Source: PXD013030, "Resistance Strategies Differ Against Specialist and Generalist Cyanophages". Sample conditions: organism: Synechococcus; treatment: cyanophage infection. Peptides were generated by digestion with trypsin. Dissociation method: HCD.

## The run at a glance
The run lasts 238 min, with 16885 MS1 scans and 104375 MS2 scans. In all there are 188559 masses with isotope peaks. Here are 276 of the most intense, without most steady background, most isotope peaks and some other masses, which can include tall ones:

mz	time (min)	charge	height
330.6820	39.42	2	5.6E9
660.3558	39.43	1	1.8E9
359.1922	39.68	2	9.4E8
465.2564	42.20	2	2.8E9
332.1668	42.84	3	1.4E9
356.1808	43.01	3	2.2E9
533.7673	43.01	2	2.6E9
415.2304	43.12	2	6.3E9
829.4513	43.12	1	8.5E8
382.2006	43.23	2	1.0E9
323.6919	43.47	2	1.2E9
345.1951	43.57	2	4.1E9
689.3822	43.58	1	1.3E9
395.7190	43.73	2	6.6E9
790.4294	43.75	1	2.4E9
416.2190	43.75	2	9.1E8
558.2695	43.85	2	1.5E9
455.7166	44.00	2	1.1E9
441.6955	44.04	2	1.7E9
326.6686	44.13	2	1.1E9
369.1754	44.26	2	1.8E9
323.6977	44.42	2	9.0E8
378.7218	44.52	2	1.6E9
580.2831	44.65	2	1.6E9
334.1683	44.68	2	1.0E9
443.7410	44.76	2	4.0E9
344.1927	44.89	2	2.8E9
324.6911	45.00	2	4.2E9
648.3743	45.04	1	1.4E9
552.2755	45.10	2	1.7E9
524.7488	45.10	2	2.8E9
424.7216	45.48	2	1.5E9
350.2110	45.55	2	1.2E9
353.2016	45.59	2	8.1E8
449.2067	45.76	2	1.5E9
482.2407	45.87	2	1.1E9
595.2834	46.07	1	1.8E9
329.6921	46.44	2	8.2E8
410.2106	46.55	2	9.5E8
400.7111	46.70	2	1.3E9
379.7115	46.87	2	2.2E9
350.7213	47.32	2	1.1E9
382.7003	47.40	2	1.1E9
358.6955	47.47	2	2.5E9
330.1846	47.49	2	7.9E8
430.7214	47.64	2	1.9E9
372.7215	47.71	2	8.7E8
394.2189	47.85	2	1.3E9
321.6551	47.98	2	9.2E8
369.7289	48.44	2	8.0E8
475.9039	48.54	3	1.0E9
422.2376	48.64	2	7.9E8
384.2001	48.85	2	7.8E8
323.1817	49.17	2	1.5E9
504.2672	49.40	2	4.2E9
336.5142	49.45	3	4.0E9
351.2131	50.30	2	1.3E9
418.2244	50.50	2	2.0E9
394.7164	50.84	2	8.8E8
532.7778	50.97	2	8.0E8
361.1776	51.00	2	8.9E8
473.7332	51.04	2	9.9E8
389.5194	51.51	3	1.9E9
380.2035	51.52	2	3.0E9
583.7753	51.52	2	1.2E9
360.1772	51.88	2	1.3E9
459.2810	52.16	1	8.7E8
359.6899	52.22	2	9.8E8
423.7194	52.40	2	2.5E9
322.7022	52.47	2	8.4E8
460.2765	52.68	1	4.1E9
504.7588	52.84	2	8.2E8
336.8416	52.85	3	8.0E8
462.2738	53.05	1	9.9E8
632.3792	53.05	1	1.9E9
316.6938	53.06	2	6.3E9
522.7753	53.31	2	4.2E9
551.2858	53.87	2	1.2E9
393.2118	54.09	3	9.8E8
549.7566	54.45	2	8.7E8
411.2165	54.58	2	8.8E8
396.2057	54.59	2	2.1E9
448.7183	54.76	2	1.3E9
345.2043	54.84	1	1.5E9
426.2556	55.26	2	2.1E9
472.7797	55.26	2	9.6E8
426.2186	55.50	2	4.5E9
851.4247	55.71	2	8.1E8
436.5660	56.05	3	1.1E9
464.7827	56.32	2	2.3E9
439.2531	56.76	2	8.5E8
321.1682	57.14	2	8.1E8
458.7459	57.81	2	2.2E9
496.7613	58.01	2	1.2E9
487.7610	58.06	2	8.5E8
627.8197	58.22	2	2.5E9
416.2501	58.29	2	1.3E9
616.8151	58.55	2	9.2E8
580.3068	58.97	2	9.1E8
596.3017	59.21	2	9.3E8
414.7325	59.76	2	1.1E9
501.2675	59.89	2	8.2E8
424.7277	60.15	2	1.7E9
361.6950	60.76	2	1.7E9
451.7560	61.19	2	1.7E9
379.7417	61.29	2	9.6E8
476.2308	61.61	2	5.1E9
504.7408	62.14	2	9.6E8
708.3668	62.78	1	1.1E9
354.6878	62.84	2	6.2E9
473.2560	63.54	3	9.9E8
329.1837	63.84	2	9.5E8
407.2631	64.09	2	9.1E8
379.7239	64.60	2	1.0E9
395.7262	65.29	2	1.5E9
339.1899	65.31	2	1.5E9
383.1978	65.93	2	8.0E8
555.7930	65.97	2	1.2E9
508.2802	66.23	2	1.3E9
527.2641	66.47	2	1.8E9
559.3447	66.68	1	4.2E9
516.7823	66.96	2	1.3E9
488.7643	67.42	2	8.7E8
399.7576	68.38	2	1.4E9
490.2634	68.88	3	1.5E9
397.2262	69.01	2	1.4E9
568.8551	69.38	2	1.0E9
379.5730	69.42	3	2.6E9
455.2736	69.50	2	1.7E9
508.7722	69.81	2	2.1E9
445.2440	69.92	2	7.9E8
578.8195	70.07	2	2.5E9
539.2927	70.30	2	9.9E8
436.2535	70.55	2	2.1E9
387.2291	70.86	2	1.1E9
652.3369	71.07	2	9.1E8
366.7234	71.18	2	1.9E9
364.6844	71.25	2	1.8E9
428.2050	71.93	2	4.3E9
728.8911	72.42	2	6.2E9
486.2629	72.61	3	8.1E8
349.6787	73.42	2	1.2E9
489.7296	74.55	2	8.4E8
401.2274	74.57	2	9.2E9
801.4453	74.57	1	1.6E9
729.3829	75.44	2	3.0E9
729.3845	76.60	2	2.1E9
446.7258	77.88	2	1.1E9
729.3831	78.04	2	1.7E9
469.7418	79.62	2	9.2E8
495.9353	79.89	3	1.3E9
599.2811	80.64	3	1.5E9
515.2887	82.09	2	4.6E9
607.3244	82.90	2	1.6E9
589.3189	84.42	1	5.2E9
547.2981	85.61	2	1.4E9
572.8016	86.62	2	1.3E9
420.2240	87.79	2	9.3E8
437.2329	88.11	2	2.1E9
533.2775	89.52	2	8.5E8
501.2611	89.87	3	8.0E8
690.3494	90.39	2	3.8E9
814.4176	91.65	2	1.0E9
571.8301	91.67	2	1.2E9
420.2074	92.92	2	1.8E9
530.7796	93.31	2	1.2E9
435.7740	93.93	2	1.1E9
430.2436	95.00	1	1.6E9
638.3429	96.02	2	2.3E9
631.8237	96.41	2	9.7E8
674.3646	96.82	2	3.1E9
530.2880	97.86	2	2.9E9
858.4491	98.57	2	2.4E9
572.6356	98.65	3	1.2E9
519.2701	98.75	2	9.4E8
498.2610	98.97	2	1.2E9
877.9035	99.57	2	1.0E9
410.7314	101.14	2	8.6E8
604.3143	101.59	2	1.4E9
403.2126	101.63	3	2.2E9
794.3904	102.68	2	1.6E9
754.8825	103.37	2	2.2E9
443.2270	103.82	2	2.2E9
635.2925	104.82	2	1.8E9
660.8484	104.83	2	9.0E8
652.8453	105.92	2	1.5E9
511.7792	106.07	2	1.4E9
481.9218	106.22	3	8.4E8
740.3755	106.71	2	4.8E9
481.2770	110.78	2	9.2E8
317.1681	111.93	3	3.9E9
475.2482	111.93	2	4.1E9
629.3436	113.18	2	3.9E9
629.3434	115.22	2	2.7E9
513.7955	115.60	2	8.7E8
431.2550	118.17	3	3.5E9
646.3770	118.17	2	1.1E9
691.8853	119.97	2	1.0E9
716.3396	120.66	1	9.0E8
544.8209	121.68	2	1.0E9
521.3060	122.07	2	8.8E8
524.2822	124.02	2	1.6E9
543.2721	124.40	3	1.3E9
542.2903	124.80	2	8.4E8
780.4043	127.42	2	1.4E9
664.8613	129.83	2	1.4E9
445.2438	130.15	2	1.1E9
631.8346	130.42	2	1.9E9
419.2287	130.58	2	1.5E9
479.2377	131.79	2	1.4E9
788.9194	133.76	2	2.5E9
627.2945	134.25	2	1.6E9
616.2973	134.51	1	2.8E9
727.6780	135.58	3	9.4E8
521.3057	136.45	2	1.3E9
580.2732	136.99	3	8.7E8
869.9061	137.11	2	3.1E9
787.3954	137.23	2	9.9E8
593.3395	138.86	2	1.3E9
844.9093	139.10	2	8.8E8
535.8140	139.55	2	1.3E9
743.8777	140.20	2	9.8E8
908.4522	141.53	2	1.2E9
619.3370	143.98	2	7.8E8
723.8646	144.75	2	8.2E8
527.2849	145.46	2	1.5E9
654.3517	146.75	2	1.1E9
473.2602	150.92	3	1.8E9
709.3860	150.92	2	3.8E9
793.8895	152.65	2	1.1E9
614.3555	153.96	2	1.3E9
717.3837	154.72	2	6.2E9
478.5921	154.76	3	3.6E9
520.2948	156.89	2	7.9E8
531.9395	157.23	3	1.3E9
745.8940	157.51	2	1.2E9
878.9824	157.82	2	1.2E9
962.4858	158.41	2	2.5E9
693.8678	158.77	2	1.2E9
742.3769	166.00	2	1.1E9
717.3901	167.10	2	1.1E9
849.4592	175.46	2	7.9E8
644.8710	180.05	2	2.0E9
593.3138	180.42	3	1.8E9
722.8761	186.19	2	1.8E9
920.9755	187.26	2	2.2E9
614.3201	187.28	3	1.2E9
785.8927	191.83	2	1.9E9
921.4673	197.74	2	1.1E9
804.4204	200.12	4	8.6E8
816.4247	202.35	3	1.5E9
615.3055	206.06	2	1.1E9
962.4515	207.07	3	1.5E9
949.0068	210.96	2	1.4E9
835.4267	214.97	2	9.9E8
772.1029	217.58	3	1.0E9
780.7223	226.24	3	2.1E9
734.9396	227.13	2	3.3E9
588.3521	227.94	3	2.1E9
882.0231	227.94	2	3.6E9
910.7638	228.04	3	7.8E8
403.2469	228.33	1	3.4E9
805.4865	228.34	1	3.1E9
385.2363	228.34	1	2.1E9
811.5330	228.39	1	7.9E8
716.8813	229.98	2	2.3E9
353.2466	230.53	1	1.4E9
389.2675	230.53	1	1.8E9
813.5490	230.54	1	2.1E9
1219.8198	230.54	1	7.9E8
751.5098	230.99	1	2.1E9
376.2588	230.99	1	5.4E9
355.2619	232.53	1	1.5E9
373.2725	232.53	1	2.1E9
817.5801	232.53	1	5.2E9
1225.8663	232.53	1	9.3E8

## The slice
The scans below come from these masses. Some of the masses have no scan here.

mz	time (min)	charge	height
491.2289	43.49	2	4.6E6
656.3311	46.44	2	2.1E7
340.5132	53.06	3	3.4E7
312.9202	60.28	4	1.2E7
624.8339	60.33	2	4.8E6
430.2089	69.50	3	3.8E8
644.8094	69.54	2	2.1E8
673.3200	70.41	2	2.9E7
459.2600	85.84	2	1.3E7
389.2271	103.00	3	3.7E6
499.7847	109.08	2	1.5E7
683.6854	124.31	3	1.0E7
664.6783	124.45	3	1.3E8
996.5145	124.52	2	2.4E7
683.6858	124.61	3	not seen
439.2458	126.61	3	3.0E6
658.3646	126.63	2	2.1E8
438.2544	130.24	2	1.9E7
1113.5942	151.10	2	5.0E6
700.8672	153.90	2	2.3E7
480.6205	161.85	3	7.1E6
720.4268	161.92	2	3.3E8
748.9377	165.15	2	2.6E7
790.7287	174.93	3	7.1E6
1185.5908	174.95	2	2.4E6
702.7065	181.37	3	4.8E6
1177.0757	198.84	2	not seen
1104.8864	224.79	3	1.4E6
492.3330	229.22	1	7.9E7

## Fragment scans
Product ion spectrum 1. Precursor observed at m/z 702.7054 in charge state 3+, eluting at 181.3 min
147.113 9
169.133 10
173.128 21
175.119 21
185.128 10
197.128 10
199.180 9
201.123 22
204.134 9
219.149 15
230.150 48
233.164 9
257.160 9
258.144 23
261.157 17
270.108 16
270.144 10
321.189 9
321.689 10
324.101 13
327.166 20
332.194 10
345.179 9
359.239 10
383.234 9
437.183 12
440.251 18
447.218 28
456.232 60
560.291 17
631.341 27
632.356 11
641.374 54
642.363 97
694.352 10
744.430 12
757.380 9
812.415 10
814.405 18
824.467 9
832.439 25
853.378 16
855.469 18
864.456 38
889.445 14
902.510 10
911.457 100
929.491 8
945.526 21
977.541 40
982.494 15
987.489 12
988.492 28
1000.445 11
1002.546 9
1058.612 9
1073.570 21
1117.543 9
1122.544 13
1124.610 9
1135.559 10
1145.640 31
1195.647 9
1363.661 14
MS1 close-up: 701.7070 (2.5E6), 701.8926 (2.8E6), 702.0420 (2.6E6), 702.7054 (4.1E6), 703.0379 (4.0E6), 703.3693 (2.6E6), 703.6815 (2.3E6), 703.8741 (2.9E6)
Proposed peptide: VQHELSGLLFAPGDPADLAR
Confidence in the match: almost certain
Fragment annotation: y(1) at 175.119, internal LSG at 258.144, internal PGD at 270.108, internal LFA at 332.194, y(3) at 359.239, y(9)²⁺ at 456.232, y(6) at 642.363, b(6) at 694.352, y(7) at 757.380, y(8) at 814.405, b(8) at 864.456, y(9) at 911.457, b(9) at 977.541, y(10) at 982.494, b(10) at 1124.610, b(11) at 1195.647

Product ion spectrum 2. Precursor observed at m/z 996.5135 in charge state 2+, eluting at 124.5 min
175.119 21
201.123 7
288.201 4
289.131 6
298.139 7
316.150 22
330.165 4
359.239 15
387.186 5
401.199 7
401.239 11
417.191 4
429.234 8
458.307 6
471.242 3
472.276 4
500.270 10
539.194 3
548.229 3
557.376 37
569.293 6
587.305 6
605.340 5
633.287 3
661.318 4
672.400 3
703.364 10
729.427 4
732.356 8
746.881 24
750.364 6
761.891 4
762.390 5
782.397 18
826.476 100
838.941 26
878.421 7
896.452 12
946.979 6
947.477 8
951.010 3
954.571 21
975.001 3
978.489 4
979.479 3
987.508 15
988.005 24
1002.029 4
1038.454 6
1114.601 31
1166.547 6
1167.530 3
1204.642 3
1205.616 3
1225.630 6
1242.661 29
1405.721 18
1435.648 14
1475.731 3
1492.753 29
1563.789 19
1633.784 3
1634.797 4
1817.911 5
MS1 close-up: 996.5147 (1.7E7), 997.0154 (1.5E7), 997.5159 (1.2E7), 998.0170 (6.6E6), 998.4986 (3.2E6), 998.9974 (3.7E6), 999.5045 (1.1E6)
Proposed peptide: VTDIASYQC[Carbamidomethyl]KPGDVVAIR
Confidence in the match: almost certain
Fragment annotation: y(1) at 175.119, b(2) at 201.123, y(2) at 288.201, internal C[Carbamidomethyl]K at 289.131, b(3)-H2O at 298.139, b(3) at 316.150, internal TDI at 330.165, y(3) at 359.239, internal DIAS at 387.186, internal TDIA at 401.199, a(4) at 401.239, internal QC[Carbamidomethyl]K at 417.191, b(4) at 429.234, y(4) at 458.307, a(5) at 472.276, b(5) at 500.270, internal SYQC[Carbamidomethyl] at 539.194, y(5) at 557.376, b(6)-H2O at 569.293, b(6) at 587.305, y(6) at 672.400, y(12)²⁺ at 703.364, y(7) at 729.427, b(7)-H2O at 732.356, y(13)²⁺ at 746.881, b(7) at 750.364, y(14)²⁺ at 782.397, y(8) at 826.476, y(15)²⁺ at 838.941, b(8) at 878.421, y(16)²⁺ at 896.452, y(17)²⁺ at 946.979, y(17)²⁺ 13C at 947.477, y(9) at 954.571, precursor-H2O²⁺ at 987.508, precursor-NH3²⁺ at 988.005, b(9) at 1038.454, y(10) at 1114.601, b(10) at 1166.547, y(11)-NH3 at 1225.630, y(11) at 1242.661, y(12) at 1405.721, b(13) at 1435.648, y(13)-NH3 at 1475.731, y(13) at 1492.753, y(14) at 1563.789, b(15) at 1633.784, b(15) 13C at 1634.797, b(17) at 1817.911

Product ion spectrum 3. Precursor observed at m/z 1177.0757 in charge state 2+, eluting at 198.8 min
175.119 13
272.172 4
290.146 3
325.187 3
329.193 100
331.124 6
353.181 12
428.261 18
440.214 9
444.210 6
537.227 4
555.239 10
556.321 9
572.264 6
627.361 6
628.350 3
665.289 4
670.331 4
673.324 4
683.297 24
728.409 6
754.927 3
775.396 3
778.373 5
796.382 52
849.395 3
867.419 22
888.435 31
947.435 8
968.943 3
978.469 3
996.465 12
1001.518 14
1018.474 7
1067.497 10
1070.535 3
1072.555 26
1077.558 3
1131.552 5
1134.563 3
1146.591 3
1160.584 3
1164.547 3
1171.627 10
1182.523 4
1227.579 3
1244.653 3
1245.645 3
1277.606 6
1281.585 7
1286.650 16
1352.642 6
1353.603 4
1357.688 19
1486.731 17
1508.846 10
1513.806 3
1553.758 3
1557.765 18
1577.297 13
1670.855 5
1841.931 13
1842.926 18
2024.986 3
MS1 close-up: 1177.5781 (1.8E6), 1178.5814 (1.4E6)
Proposed peptide: [Gln->pyro-Glu]-QQLSDQLAEADVAIC[Carbamidomethyl]TAQVPGR
Confidence in the match: almost certain
Fragment annotation: y(1) at 175.119, a(3) at 325.187, y(3) at 329.193, internal SDQ at 331.124, b(3) at 353.181, y(4) at 428.261, b(4) at 440.214, internal QLSD at 444.210, b(5)-H2O at 537.227, b(5) at 555.239, y(5) at 556.321, y(6) at 627.361, b(6)-H2O at 665.289, b(6) at 683.297, y(7) at 728.409, b(7)-H2O at 778.373, b(7) at 796.382, b(8) at 867.419, y(8) at 888.435, b(9) at 996.465, y(9) at 1001.518, b(10) at 1067.497, y(10) at 1072.555, y(11) at 1171.627, b(11) at 1182.523, b(12) at 1281.585, y(12) at 1286.650, b(13) at 1352.642, y(13) at 1357.688, y(14) at 1486.731, y(15) at 1557.765, y(16) at 1670.855

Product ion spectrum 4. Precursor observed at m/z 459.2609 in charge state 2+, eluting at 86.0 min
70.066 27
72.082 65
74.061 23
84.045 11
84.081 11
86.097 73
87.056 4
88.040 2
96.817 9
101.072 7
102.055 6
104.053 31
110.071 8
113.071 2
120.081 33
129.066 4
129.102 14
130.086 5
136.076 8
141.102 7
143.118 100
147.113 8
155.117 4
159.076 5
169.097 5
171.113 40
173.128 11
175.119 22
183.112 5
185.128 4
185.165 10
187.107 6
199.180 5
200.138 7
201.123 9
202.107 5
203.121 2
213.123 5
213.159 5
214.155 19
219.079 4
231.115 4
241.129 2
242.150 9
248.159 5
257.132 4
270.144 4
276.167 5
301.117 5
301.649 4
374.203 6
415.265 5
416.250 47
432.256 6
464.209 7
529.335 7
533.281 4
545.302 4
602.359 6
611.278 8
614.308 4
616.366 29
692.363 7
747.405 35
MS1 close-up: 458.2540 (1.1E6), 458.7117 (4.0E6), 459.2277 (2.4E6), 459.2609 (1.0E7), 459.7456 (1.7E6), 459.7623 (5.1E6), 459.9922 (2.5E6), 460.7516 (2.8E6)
Proposed peptide: AVMSLPATK
Confidence in the match: highly likely
Fragment annotation: Imm-P at 70.066, Imm-V at 72.082, Imm-T at 74.061, Imm-K-NH3 at 84.081, Imm-L/I at 86.097, Imm-M at 104.053, y(1)-H2O at 129.102, y(1)-NH3 at 130.086, internal PA-CO at 141.102, a(2) at 143.118, y(1) at 147.113, internal PA at 169.097, b(2) at 171.113, internal SL-CO at 173.128, internal SL-H2O at 183.112, internal SL at 201.123, internal VM-CO at 203.121, internal MS at 219.079, internal VM at 231.115, y(2) at 248.159, internal PAT at 270.144, y(7)²⁺ at 374.203, y(4) at 416.250, y(5) at 529.335, y(6) at 616.366, y(7) at 747.405

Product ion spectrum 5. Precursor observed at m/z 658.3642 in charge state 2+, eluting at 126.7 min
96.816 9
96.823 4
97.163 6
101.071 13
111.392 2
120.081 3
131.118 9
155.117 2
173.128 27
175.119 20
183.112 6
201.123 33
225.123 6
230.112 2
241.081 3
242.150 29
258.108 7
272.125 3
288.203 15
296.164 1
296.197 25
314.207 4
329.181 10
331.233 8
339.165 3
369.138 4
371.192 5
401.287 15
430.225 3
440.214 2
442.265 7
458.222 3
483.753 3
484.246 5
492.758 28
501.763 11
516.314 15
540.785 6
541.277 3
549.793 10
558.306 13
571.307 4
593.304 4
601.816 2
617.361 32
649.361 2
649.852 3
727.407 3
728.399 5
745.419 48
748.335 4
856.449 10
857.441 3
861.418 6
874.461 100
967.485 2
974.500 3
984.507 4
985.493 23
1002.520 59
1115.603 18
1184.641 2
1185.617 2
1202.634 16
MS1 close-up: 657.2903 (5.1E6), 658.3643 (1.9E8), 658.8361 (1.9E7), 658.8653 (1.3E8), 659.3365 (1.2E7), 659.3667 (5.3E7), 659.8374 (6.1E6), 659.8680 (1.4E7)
Proposed peptide: LSLQEQTDIIR
Confidence in the match: almost certain
Fragment annotation: Imm-Q at 101.071, a(2) at 173.128, y(1) at 175.119, b(2)-H2O at 183.112, b(2) at 201.123, internal QT at 230.112, internal LQ at 242.150, internal QE at 258.108, y(2) at 288.203, b(3)-H2O at 296.197, b(3) at 314.207, internal SLQ at 329.181, internal LQE at 371.192, y(3) at 401.287, b(4) at 442.265, internal SLQE at 458.222, y(8)-H2O²⁺ at 492.758, y(8)²⁺ at 501.763, y(4) at 516.314, y(9)-NH3²⁺ at 549.793, y(9)²⁺ at 558.306, b(5) at 571.307, y(10)-NH3²⁺ at 593.304, y(10)²⁺ at 601.816, y(5) at 617.361, precursor-H2O²⁺ at 649.361, precursor-NH3²⁺ at 649.852, y(6)-H2O at 727.407, y(6)-NH3 at 728.399, y(6) at 745.419, y(7)-H2O at 856.449, y(7)-NH3 at 857.441, y(7) at 874.461, y(8)-H2O at 984.507, y(8)-NH3 at 985.493, y(8) at 1002.520, y(9) at 1115.603, y(10)-NH3 at 1185.617, y(10) at 1202.634

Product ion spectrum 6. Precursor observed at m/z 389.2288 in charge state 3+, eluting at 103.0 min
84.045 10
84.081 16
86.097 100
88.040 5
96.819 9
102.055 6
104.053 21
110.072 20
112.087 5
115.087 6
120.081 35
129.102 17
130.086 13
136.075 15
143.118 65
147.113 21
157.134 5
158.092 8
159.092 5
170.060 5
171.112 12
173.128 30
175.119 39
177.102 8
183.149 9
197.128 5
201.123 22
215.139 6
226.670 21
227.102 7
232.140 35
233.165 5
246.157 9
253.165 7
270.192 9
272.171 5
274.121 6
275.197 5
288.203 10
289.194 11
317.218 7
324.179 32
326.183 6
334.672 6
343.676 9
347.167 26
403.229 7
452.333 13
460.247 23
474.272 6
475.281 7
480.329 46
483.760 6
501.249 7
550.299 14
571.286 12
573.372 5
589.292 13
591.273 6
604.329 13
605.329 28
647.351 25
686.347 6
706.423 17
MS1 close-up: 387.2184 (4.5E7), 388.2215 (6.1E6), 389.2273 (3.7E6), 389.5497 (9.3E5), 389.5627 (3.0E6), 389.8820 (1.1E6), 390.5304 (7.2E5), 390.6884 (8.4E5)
Proposed peptide: LRPLPELDGR
Confidence in the match: almost certain
Fragment annotation: Imm-E-H2O at 84.045, Imm-L/I at 86.097, Imm-D at 88.040, Imm-E at 102.055, Imm-R-NH3 at 112.087, y(1)-NH3 at 158.092, y(1) at 175.119, y(2) at 232.140, b(2)-NH3 at 253.165, b(2) at 270.192, b(5)²⁺ at 289.194, y(6)-H2O²⁺ at 334.672, y(6)²⁺ at 343.676, y(3) at 347.167, a(4) at 452.333, y(4) at 460.247, b(4) at 480.329, y(5)-H2O at 571.286, y(5) at 589.292, y(6) at 686.347, b(6) at 706.423

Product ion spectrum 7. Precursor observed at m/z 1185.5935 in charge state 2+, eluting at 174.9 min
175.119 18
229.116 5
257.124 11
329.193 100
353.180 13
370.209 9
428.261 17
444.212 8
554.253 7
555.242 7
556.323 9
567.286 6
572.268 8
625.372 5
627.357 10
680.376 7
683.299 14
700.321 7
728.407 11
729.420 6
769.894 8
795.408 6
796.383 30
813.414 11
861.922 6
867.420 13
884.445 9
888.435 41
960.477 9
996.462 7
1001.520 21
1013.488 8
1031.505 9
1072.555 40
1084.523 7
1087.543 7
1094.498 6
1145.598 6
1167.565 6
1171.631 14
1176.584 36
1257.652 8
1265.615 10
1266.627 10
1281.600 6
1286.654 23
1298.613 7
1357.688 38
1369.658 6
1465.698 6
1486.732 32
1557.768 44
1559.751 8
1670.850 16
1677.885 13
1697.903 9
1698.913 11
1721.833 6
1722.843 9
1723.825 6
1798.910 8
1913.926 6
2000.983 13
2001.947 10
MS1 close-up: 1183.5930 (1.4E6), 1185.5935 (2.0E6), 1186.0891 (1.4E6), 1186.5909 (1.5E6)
Compared with scan 3, this peptide measures about 17.04 Da heavier. The peaks in common include scan 3's y(9), y(10), y(11), y(12), y(13), y(14), y(15) and y(16). Moved by the same mass: that scan's b(3) to 370.209, b(5) to 572.268, b(6) to 700.321, b(7) to 813.414, b(8) to 884.445.
Proposed peptide: QQLSDQLAEADVAIC[Carbamidomethyl]TAQVPGR
Confidence in the match: almost certain
Fragment annotation: y(1) at 175.119, b(2) at 257.124, y(3) at 329.193, b(3)-NH3 at 353.180, b(3) at 370.209, y(4) at 428.261, internal QLSD at 444.212, b(5)-H2O at 554.253, b(5)-NH3 at 555.242, y(5) at 556.323, b(5) at 572.268, y(6) at 627.357, b(6)-NH3 at 683.299, b(6) at 700.321, y(7) at 728.407, b(7)-NH3 at 796.383, b(7) at 813.414, b(8)-NH3 at 867.420, b(8) at 884.445, y(8) at 888.435, b(9)-NH3 at 996.462, y(9) at 1001.520, b(9) at 1013.488, y(10) at 1072.555, b(10) at 1084.523, y(11) at 1171.631, precursor-H2O²⁺ at 1176.584, b(12)-NH3 at 1281.600, y(12) at 1286.654, b(12) at 1298.613, y(13) at 1357.688, b(13) at 1369.658, y(14) at 1486.732, y(15) at 1557.768, y(16) at 1670.850, y(17) at 1798.910, y(18) at 1913.926, y(19) at 2000.983

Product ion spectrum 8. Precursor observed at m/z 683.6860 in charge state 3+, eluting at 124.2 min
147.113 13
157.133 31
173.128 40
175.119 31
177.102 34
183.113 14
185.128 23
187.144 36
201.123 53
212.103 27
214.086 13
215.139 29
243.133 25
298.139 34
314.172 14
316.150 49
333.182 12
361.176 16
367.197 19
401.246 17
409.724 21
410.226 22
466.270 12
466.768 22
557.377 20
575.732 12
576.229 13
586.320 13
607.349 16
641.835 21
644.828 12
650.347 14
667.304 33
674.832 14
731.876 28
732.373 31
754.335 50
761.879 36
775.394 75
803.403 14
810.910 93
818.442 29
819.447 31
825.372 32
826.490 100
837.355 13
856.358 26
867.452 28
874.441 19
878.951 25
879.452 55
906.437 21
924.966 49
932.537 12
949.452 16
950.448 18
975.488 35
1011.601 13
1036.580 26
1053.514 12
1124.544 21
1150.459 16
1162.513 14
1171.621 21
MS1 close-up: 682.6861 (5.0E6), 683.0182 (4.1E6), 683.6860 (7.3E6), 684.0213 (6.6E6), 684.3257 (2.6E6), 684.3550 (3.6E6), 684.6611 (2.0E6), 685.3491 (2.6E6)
Relative to scan 2, this peptide measures about 57.02 Da heavier. The peaks in common include that scan's b(2), b(3), y(1) and y(5). Shifted by that mass, divided by the ion's charge: that scan's y(9) to 1011.601, y(10) to 1171.621, y(12)²⁺ to 731.876, y(13)²⁺ to 775.394, y(14)²⁺ to 810.910.
Proposed peptide: VTDIASYQC[Carbamidomethyl]K[Carbamidomethyl]PGDVVAIR
Confidence in the match: more likely than not
Fragment annotation: internal IA-CO at 157.133, a(2) at 173.128, y(1) at 175.119, b(2)-H2O at 183.113, internal IA at 185.128, b(2) at 201.123, b(3)-H2O at 298.139, internal DVV at 314.172, b(3) at 316.150, y(5) at 557.377, y(10)²⁺ at 586.320, y(11)-NH3²⁺ at 641.835, y(11)²⁺ at 650.347, y(12)²⁺ at 731.876, y(12)²⁺ 13C at 732.373, y(13)²⁺ at 775.394, y(14)²⁺ at 810.910, y(15)²⁺ at 867.452, y(16)²⁺ at 924.966, y(17)²⁺ at 975.488, y(9) at 1011.601, y(10) at 1171.621

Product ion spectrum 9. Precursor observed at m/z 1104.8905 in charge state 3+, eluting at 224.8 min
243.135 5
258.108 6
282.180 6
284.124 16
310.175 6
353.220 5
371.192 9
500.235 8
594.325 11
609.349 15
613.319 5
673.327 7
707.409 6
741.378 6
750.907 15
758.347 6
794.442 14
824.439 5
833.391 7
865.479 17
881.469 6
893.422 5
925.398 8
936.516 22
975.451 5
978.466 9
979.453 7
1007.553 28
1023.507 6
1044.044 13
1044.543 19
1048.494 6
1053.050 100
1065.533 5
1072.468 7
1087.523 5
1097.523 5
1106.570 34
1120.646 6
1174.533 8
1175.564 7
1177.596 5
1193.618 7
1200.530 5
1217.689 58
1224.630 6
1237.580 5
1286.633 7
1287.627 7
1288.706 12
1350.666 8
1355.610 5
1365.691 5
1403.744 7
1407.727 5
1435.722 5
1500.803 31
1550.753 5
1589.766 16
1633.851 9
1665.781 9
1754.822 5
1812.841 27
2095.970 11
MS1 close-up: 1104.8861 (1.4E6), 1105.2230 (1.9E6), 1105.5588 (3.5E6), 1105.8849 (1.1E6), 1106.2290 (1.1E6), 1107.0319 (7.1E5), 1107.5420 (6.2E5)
Proposed peptide: IEQELGAPAHELFDDFPDAPIAAASLGQVYK
Confidence in the match: almost certain
Fragment annotation: b(2) at 243.135, internal EQ at 258.108, internal API at 282.180, internal PDA at 284.124, y(2) at 310.175, internal APIA at 353.220, b(3) at 371.192, b(4) at 500.235, y(5) at 594.325, y(12)²⁺ at 609.349, b(5) at 613.319, y(6) at 707.409, b(7) at 741.378, y(15)²⁺ at 750.907, y(7) at 794.442, y(16)²⁺ at 824.439, b(15)²⁺ at 833.391, y(8) at 865.479, y(9) at 936.516, y(10) at 1007.553, b(19)²⁺ at 1048.494, y(11) at 1120.646, b(11) at 1175.564, y(12) at 1217.689, y(24)²⁺ at 1286.633, y(26)²⁺ at 1350.666, y(14) at 1403.744, a(13) at 1407.727, b(13) at 1435.722, y(15) at 1500.803, b(14) at 1550.753, b(15) at 1665.781, b(16) at 1812.841, b(19) at 2095.970

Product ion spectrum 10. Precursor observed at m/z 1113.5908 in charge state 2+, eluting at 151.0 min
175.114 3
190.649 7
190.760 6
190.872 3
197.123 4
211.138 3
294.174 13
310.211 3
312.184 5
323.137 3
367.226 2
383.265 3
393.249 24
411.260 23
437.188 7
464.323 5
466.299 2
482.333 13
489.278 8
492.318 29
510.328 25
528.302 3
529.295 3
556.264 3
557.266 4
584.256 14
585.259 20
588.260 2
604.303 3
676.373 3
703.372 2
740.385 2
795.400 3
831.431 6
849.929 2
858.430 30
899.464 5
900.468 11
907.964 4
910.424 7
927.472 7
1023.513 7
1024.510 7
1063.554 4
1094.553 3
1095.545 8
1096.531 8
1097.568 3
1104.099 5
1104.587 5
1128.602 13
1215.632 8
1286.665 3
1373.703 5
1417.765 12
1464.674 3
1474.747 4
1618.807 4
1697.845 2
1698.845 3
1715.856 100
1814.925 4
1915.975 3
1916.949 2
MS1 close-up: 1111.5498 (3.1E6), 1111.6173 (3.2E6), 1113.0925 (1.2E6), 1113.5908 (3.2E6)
Proposed peptide: VPLTVPGSTSASPSIQVDSNLR via the M+1 peak
Confidence in the match: almost certain
Fragment annotation: b(3) at 310.211, a(4) at 383.265, b(4)-H2O at 393.249, b(4) at 411.260, a(5) at 482.333, y(4) at 489.278, b(5)-H2O at 492.318, b(5) at 510.328, y(5) at 604.303, y(6) at 703.372, y(7) at 831.431, y(17)²⁺ at 858.430, y(18)²⁺ at 907.964, y(21)²⁺ at 1063.554, precursor-H2O²⁺ at 1104.099, precursor-NH3²⁺ at 1104.587, y(10) at 1128.602, y(11) at 1215.632, y(12) at 1286.665, y(13) at 1373.703, y(14) at 1474.747, y(16) at 1618.807, y(17)-H2O at 1697.845, y(17)-NH3 at 1698.845, y(17) at 1715.856, y(18) at 1814.925, y(19) at 1915.975

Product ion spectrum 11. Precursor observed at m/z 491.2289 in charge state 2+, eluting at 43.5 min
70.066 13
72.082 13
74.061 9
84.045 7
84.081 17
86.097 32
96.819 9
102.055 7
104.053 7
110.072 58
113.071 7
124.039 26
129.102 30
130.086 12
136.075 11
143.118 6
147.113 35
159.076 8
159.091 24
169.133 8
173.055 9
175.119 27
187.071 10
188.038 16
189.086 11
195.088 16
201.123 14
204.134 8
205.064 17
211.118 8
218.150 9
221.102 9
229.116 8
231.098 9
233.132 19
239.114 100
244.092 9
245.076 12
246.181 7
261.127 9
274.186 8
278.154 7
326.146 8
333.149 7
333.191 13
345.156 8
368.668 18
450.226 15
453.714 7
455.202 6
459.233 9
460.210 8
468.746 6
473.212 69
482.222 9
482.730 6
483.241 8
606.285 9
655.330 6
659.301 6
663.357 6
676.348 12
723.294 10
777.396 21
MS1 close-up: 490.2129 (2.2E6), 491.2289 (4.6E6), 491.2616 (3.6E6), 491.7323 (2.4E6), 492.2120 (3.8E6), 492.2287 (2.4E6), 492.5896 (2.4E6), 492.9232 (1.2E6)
Proposed peptide: GM[Oxidation]TTEEAVK
Confidence in the match: highly likely
Fragment annotation: Imm-V at 72.082, Imm-T at 74.061, Imm-E-H2O at 84.045, Imm-K-NH3 at 84.081, Imm-E at 102.055, Imm-M at 104.053, y(1)-H2O at 129.102, y(1)-NH3 at 130.086, y(1) at 147.113, b(2) at 205.064, y(2) at 246.181, y(8)-H2O²⁺ at 453.714, precursor-CH4SO²⁺ at 459.233, precursor-H2O²⁺ at 482.222, y(6) at 676.348, y(7) at 777.396

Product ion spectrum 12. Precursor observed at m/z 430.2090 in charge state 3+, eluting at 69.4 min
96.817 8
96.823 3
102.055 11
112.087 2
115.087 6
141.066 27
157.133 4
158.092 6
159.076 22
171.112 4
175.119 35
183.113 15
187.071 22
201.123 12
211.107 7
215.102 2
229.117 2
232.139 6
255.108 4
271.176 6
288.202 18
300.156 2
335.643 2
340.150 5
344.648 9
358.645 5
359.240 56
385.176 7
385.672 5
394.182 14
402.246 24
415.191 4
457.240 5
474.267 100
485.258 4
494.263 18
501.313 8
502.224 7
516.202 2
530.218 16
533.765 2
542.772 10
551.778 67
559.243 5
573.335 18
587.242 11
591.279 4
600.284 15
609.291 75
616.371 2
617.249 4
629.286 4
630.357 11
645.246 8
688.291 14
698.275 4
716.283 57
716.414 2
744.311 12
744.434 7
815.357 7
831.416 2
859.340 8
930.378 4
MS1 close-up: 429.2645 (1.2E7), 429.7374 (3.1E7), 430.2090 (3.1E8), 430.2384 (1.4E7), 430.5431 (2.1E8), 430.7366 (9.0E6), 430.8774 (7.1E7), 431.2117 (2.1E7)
Proposed peptide: ADDREEVDALR
Confidence in the match: almost certain
Fragment annotation: Imm-E at 102.055, Imm-R-NH3 at 112.087, y(1)-NH3 at 158.092, a(2) at 159.076, y(1) at 175.119, b(2) at 187.071, internal EV-CO at 201.123, internal EV-H2O at 211.107, internal VD at 215.102, internal EV at 229.117, y(2)-NH3 at 271.176, y(2) at 288.202, internal DAL at 300.156, b(6)²⁺ at 358.645, y(3) at 359.240, internal REE at 415.191, y(4)-NH3 at 457.240, y(4) at 474.267, y(8)-H2O²⁺ at 485.258, y(8)²⁺ at 494.263, internal DDRE at 516.202, internal DREE at 530.218, y(9)-H2O²⁺ at 542.772, y(9)²⁺ at 551.778, a(5) at 559.243, y(5) at 573.335, b(5) at 587.242, y(10)-H2O²⁺ at 600.284, y(10)²⁺ at 609.291, a(6) at 688.291, b(6)-H2O at 698.275, b(6) at 716.283, b(7) at 815.357, y(7) at 831.416, b(8) at 930.378

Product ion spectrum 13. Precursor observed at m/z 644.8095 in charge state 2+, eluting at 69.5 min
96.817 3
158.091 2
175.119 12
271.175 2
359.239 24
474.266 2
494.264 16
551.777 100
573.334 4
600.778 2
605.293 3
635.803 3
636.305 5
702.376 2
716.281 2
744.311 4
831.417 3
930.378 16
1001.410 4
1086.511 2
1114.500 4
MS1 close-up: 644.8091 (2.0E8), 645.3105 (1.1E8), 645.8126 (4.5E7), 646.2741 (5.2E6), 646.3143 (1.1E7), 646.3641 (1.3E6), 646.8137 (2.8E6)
The same neutral mass as scan 12, at another charge and at about the same time. Shared peaks include that scan's b(8), y(1), y(3), y(4), y(5), y(7), y(8)²⁺ and y(9)²⁺.
Proposed peptide: ADDREEVDALR
Confidence in the match: almost certain
Fragment annotation: y(1)-NH3 at 158.091, y(1) at 175.119, y(2)-NH3 at 271.175, y(3) at 359.239, y(4) at 474.266, y(8)²⁺ at 494.264, y(9)²⁺ at 551.777, y(5) at 573.334, y(10)-NH3²⁺ at 600.778, precursor-H2O²⁺ at 635.803, precursor-H2O²⁺ 13C at 636.305, y(6) at 702.376, b(6) at 716.281, y(7) at 831.417, b(8) at 930.378, b(9) at 1001.410, a(10) at 1086.511, b(10) at 1114.500

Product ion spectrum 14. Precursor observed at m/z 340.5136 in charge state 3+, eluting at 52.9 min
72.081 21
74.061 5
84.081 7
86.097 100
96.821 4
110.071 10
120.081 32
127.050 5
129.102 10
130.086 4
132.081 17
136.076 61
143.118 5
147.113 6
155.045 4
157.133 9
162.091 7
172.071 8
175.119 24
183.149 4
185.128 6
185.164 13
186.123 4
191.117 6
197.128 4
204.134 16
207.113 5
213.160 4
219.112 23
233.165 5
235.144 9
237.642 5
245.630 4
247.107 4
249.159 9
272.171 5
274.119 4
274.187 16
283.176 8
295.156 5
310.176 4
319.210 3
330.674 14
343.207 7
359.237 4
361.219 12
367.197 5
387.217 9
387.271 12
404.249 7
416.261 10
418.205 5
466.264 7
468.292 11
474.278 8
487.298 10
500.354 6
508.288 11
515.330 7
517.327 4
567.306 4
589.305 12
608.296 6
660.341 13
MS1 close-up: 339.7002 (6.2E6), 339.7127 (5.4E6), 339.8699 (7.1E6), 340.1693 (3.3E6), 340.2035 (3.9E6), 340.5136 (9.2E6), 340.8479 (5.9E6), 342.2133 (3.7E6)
Proposed peptide: unknown

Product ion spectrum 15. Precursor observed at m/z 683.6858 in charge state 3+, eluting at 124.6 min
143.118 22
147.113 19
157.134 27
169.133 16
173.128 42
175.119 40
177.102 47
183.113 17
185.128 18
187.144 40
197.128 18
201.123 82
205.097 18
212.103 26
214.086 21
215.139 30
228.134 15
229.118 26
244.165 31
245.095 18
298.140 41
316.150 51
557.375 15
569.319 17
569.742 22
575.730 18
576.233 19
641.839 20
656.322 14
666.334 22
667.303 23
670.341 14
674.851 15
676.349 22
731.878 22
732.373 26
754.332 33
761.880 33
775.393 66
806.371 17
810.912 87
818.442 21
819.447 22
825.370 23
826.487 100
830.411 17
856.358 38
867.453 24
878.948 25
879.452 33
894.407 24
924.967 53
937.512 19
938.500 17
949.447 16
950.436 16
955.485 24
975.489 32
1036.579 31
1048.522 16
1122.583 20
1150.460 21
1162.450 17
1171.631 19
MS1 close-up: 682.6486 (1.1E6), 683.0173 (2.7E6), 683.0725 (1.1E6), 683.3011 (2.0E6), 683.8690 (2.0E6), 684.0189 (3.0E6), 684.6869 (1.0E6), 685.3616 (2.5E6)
Compared with scan 2, the neutral mass is about 57.02 Da heavier. Recurring here: that scan's b(2), b(3), y(1) and y(5). Shifted by that mass, divided by the ion's charge: that scan's y(10) to 1171.631, y(12)²⁺ to 731.878, y(13)²⁺ to 775.393, y(14)²⁺ to 810.912, y(15)²⁺ to 867.453.
Proposed peptide: VTDIASYQC[Carbamidomethyl]K[Carbamidomethyl]PGDVVAIR
Confidence in the match: more likely than not
Fragment annotation: a(2) at 173.128, y(1) at 175.119, b(2)-H2O at 183.113, b(2) at 201.123, b(3)-H2O at 298.140, b(3) at 316.150, y(5) at 557.375, y(12)²⁺ at 731.878, y(12)²⁺ 13C at 732.373, y(13)²⁺ at 775.393, y(14)²⁺ at 810.912, y(15)²⁺ at 867.453, y(16)²⁺ at 924.967, y(17)²⁺ at 975.489, y(10) at 1171.631

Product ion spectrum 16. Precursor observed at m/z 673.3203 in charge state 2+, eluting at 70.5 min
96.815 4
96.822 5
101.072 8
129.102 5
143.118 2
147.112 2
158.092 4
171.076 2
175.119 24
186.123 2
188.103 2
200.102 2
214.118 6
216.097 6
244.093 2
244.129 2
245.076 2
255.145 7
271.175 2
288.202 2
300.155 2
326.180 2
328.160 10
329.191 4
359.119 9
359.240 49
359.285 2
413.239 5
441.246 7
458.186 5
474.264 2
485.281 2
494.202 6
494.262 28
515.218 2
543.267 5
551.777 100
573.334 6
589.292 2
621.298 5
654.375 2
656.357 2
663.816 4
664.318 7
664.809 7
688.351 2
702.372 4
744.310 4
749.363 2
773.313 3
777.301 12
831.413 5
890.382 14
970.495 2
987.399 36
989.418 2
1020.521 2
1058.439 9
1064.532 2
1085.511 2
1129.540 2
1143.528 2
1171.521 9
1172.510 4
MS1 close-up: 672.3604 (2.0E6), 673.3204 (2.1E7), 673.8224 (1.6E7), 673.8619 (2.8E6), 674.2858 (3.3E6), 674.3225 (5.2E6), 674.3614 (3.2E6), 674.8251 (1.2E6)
Compared with scan 12, this peptide measures about 57.02 Da heavier. Shared peaks include that scan's y(1), y(2), y(3), y(4), y(5), y(7), y(8)²⁺ and y(9)²⁺. Shifted by that mass: scan 12's b(2) to 244.093, b(6) to 773.313, b(8) to 987.399.
Proposed peptide: [Carbamidomethyl]-ADDREEVDALR
Confidence in the match: about even
Competing matches: AD[Carbamidomethyl]DREEVDALR (less likely)
Positional isomers that this scan does not fully resolve.
Fragment annotation, assuming the first: a(1) at 101.072, y(1)-NH3 at 158.092, y(1) at 175.119, a(2) at 216.097, b(2) at 244.093, y(2)-NH3 at 271.175, y(2) at 288.202, internal DAL at 300.155, b(3) at 359.119, y(3) at 359.240, y(4) at 474.264, b(8)²⁺ at 494.202, y(8)²⁺ at 494.262, b(4) at 515.218, y(9)-NH3²⁺ at 543.267, y(9)²⁺ at 551.777, y(5) at 573.334, precursor-H2O²⁺ at 664.318, precursor-NH3²⁺ at 664.809, y(6) at 702.372, b(6) at 773.313, y(7) at 831.413, y(8)-NH3 at 970.495, b(8) at 987.399, b(9) at 1058.439, y(9)-NH3 at 1085.511, a(10) at 1143.528, b(10) at 1171.521

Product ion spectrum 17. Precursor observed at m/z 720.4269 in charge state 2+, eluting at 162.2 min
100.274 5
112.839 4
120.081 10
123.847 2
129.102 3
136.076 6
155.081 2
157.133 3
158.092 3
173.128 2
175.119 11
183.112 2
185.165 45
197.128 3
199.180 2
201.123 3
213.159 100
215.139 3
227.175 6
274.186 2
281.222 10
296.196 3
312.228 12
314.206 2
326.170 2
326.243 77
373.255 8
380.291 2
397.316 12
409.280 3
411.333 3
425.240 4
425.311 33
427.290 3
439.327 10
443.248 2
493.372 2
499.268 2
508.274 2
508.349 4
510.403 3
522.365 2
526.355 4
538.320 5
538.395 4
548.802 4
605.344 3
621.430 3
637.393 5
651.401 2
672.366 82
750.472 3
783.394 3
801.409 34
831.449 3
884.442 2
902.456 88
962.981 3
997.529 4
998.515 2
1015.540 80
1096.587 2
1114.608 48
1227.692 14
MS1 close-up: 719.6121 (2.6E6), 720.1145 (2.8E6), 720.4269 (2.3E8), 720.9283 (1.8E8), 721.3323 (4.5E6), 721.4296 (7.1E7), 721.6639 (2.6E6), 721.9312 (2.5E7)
Proposed peptide: VLIVLTEPSDVVR
Confidence in the match: almost certain
Fragment annotation: y(1)-NH3 at 158.092, y(1) at 175.119, a(2) at 185.165, internal LT-H2O at 197.128, internal LI-CO at 199.180, b(2) at 213.159, internal LT at 215.139, internal LI at 227.175, y(2) at 274.186, internal VLT-H2O at 296.196, internal VLT at 314.206, b(3) at 326.243, y(3) at 373.255, a(4) at 397.316, b(4) at 425.311, internal IVLT at 427.290, internal LIVL at 439.327, internal VLTE at 443.248, y(9)-H2O²⁺ at 499.268, y(9)²⁺ at 508.274, a(5) at 510.403, b(5) at 538.395, y(10)-H2O²⁺ at 548.802, y(11)-H2O²⁺ at 605.344, b(6)-H2O at 621.430, y(6) at 672.366, b(7)-H2O at 750.472, y(7)-H2O at 783.394, y(7) at 801.409, y(8)-H2O at 884.442, y(8) at 902.456, y(9)-H2O at 997.529, y(9)-NH3 at 998.515, y(9) at 1015.540, y(10) at 1114.608, y(11) at 1227.692

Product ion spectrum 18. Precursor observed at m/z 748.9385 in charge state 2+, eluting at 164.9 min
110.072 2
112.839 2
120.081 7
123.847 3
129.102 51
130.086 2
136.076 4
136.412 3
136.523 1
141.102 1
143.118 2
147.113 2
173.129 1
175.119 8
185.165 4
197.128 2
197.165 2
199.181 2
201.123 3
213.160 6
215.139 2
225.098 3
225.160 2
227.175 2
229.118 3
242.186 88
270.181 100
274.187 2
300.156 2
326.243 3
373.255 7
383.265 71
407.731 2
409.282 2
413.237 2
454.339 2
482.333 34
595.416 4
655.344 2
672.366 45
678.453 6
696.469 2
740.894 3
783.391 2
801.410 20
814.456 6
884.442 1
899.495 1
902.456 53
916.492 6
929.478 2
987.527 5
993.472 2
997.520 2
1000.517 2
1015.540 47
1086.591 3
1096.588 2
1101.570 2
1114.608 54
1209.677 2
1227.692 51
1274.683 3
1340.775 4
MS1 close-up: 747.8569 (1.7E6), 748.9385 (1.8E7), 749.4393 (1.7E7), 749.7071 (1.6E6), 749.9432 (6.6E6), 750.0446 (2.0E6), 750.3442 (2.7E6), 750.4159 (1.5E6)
Relative to scan 17, the neutral mass is about 57.02 Da heavier. The peaks in common include scan 17's y(2), y(3), y(6), y(7), y(8), y(9), y(10) and y(11). Moved by the same mass: that scan's b(2) to 270.181, b(3) to 383.265, b(4) to 482.333, b(5) to 595.416.
Proposed peptide: [Carbamidomethyl]-VLIVLTEPSDVVR
Confidence in the match: more likely than not
Fragment annotation: a(1) at 129.102, y(1) at 175.119, internal IV-CO at 185.165, internal LT-H2O at 197.128, internal LI-CO at 199.181, internal IV at 213.160, internal LT at 215.139, internal LI at 227.175, a(2) at 242.186, b(2) at 270.181, y(2) at 274.187, internal LIV at 326.243, y(3) at 373.255, b(3) at 383.265, a(4) at 454.339, b(4) at 482.333, b(5) at 595.416, y(6)-NH3 at 655.344, y(6) at 672.366, b(6)-H2O at 678.453, b(6) at 696.469, y(7)-H2O at 783.391, y(7) at 801.410, y(8)-H2O at 884.442, y(8) at 902.456, y(9)-H2O at 997.520, y(9) at 1015.540, y(10)-H2O at 1096.588, y(10) at 1114.608, y(11)-H2O at 1209.677, y(11) at 1227.692, y(12) at 1340.775

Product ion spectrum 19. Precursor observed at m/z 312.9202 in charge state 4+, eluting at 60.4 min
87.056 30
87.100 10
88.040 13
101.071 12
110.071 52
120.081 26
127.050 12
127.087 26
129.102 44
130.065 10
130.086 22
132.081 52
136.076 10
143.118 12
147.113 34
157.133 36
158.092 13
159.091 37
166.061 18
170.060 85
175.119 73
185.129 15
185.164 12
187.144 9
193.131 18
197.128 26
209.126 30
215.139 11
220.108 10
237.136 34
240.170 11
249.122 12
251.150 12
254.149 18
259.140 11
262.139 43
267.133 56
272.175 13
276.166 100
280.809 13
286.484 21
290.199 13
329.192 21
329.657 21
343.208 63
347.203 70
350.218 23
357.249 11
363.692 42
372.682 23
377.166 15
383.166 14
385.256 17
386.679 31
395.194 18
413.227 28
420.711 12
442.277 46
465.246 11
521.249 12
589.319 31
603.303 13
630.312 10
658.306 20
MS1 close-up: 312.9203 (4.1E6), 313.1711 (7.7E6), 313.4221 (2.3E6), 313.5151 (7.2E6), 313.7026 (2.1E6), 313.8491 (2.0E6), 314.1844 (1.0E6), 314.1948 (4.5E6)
Proposed peptide: WLTHHNLATR
Confidence in the match: highly likely
Fragment annotation: Imm-N at 87.056, Imm-H at 110.071, y(1)-NH3 at 158.092, Imm-W at 159.091, y(1) at 175.119, y(2)-NH3 at 259.140, a(2) at 272.175, y(2) at 276.166, y(3)-H2O at 329.192, y(3) at 347.203, b(6)-NH3²⁺ at 386.679, b(6)²⁺ at 395.194, y(4)-H2O at 442.277

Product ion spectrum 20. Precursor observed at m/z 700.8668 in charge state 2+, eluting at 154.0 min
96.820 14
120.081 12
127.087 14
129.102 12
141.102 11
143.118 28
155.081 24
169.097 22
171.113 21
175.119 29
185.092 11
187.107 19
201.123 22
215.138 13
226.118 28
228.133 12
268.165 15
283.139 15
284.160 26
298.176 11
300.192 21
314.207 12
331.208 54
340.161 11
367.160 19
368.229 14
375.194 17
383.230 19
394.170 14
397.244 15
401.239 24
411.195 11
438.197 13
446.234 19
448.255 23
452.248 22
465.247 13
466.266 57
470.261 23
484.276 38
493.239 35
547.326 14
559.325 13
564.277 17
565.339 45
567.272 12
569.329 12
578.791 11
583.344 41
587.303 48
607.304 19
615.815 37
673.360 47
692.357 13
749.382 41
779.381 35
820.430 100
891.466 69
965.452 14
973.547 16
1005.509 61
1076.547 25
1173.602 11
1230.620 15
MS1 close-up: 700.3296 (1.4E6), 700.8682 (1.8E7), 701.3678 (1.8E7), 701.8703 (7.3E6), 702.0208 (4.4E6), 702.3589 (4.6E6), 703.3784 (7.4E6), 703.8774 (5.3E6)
Proposed peptide: GLGPANAFNLDGVR
Confidence in the match: almost certain
Fragment annotation: Imm-F at 120.081, internal GP-CO at 127.087, internal PA-CO at 141.102, a(2) at 143.118, internal GP at 155.081, internal PA at 169.097, b(2) at 171.113, y(1) at 175.119, internal GPA at 226.118, b(3) at 228.133, internal LGP at 268.165, internal PAN at 283.139, y(3) at 331.208, internal GPAN at 340.161, y(4) at 446.234, b(6)-NH3 at 493.239, b(7)-NH3 at 564.277, y(11)-NH3²⁺ at 578.791, y(11)²⁺ at 587.303, y(12)-NH3²⁺ at 607.304, y(12)²⁺ at 615.815, y(6) at 673.360, precursor-NH3²⁺ at 692.357, y(7) at 820.430, y(8) at 891.466, y(9) at 1005.509, y(10) at 1076.547, y(11) at 1173.602, y(12) at 1230.620

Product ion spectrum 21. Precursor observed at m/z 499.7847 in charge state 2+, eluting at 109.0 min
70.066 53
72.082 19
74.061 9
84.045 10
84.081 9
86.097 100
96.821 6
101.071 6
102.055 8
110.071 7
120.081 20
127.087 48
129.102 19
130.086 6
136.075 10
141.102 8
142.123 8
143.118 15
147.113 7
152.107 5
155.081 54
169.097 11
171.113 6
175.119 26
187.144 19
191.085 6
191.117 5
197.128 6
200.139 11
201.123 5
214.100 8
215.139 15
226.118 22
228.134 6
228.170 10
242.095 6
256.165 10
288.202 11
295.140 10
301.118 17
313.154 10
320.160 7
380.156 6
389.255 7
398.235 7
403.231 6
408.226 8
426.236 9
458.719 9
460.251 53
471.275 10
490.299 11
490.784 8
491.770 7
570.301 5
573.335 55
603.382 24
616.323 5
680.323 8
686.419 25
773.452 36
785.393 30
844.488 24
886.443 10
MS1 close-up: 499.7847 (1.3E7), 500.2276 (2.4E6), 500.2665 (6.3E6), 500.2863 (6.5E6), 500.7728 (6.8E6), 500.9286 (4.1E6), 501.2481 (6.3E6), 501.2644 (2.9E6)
Proposed peptide: GPASLLGVER
Confidence in the match: almost certain
Fragment annotation: Imm-P at 70.066, Imm-V at 72.082, Imm-E-H2O at 84.045, Imm-L/I at 86.097, Imm-E at 102.055, a(2) at 127.087, internal PA-CO at 141.102, internal LG-CO at 143.118, b(2) at 155.081, internal PA at 169.097, internal LG at 171.113, y(1) at 175.119, internal SL at 201.123, b(3) at 226.118, b(4)-H2O at 295.140, b(4) at 313.154, y(3) at 403.231, b(5)-H2O at 408.226, b(5) at 426.236, y(4) at 460.251, y(9)²⁺ at 471.275, precursor-H2O²⁺ at 490.784, y(5) at 573.335, y(6) at 686.419, y(7) at 773.452, y(8) at 844.488

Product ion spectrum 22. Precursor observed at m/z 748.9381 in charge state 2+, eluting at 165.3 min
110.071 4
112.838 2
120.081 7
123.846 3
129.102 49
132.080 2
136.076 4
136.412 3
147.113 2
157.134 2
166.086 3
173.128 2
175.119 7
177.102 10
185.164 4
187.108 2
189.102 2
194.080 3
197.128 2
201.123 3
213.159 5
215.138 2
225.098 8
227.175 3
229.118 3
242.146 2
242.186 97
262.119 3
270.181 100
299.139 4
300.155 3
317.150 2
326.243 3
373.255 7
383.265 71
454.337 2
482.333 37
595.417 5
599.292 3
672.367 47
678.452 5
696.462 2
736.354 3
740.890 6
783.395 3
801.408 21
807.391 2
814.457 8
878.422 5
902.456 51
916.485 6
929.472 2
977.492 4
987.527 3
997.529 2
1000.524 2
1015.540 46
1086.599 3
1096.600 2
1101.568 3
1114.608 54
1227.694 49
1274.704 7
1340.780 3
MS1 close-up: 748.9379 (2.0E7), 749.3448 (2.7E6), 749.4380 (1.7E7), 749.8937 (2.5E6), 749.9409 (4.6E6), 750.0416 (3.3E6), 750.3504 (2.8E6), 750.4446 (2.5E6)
Against scan 17, the neutral mass is about 57.02 Da heavier. Shared peaks include scan 17's y(1), y(3), y(6), y(7), y(8), y(9), y(10) and y(11). Shifted by that mass: that scan's b(2) to 270.181, b(3) to 383.265, b(4) to 482.333, b(5) to 595.417.
Proposed peptide: [Carbamidomethyl]-VLIVLTEPSDVVR
Confidence in the match: highly likely
Fragment annotation: a(1) at 129.102, y(1) at 175.119, internal IV-CO at 185.164, internal LT-H2O at 197.128, internal IV at 213.159, internal LT at 215.138, internal LI at 227.175, a(2) at 242.186, b(2) at 270.181, internal LIV at 326.243, y(3) at 373.255, b(3) at 383.265, a(4) at 454.337, b(4) at 482.333, b(5) at 595.417, y(6) at 672.367, b(6)-H2O at 678.452, b(6) at 696.462, y(7)-H2O at 783.395, y(7) at 801.408, y(8) at 902.456, y(9)-H2O at 997.529, y(9) at 1015.540, y(10)-H2O at 1096.600, y(10) at 1114.608, y(11) at 1227.694, y(12) at 1340.780

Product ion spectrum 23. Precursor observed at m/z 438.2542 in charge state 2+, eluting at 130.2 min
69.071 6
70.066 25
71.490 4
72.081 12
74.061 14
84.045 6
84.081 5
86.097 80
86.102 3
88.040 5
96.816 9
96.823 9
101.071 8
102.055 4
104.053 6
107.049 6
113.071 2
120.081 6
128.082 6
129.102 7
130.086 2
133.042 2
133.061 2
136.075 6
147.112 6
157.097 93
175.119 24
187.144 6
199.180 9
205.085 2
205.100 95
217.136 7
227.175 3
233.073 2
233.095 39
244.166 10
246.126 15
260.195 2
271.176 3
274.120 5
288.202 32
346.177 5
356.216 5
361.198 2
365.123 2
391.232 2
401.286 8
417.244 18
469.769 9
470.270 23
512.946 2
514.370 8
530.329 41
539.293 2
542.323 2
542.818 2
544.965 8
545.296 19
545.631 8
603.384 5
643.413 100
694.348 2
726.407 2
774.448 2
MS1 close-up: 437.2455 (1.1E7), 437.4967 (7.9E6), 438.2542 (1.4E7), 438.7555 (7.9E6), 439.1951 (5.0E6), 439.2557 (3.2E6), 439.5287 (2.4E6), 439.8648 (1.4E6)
Proposed peptide: TMLLEIR
Confidence in the match: almost certain
Fragment annotation: a(1) at 74.061, Imm-E-H2O at 84.045, Imm-L/I at 86.097, Imm-E at 102.055, Imm-M at 104.053, y(1) at 175.119, internal LL-CO at 199.180, a(2) at 205.100, internal LL at 227.175, b(2) at 233.095, y(2)-NH3 at 271.176, y(2) at 288.202, b(3) at 346.177, internal LLE at 356.216, y(3) at 417.244, y(4) at 530.329, y(5) at 643.413, y(6) at 774.448

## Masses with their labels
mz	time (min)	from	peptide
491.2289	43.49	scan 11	GM[Oxidation]TTEEAVK
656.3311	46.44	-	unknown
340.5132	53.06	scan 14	unknown
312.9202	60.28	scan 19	WLTHHNLATR
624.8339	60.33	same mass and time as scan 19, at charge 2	WLTHHNLATR
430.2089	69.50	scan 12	ADDREEVDALR
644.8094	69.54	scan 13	ADDREEVDALR
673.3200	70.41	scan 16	[Carbamidomethyl]-ADDREEVDALR (uncertain)
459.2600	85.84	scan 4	AVMSLPATK
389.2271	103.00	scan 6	LRPLPELDGR
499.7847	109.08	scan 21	GPASLLGVER
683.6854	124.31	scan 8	VTDIASYQC[Carbamidomethyl]K[Carbamidomethyl]PGDVVAIR (uncertain)
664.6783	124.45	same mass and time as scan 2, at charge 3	VTDIASYQC[Carbamidomethyl]KPGDVVAIR
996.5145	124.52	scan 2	VTDIASYQC[Carbamidomethyl]KPGDVVAIR
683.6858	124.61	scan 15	VTDIASYQC[Carbamidomethyl]K[Carbamidomethyl]PGDVVAIR (uncertain)
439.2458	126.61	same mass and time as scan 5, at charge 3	LSLQEQTDIIR
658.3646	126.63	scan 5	LSLQEQTDIIR
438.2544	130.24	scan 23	TMLLEIR
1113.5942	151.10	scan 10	VPLTVPGSTSASPSIQVDSNLR via the M+1 peak
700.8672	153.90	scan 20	GLGPANAFNLDGVR
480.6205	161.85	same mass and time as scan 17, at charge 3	VLIVLTEPSDVVR
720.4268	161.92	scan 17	VLIVLTEPSDVVR
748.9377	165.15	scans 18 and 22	[Carbamidomethyl]-VLIVLTEPSDVVR
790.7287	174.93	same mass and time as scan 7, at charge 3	QQLSDQLAEADVAIC[Carbamidomethyl]TAQVPGR
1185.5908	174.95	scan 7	QQLSDQLAEADVAIC[Carbamidomethyl]TAQVPGR
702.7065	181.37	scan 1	VQHELSGLLFAPGDPADLAR
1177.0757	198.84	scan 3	[Gln->pyro-Glu]-QQLSDQLAEADVAIC[Carbamidomethyl]TAQVPGR
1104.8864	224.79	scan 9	IEQELGAPAHELFDDFPDAPIAAASLGQVYK
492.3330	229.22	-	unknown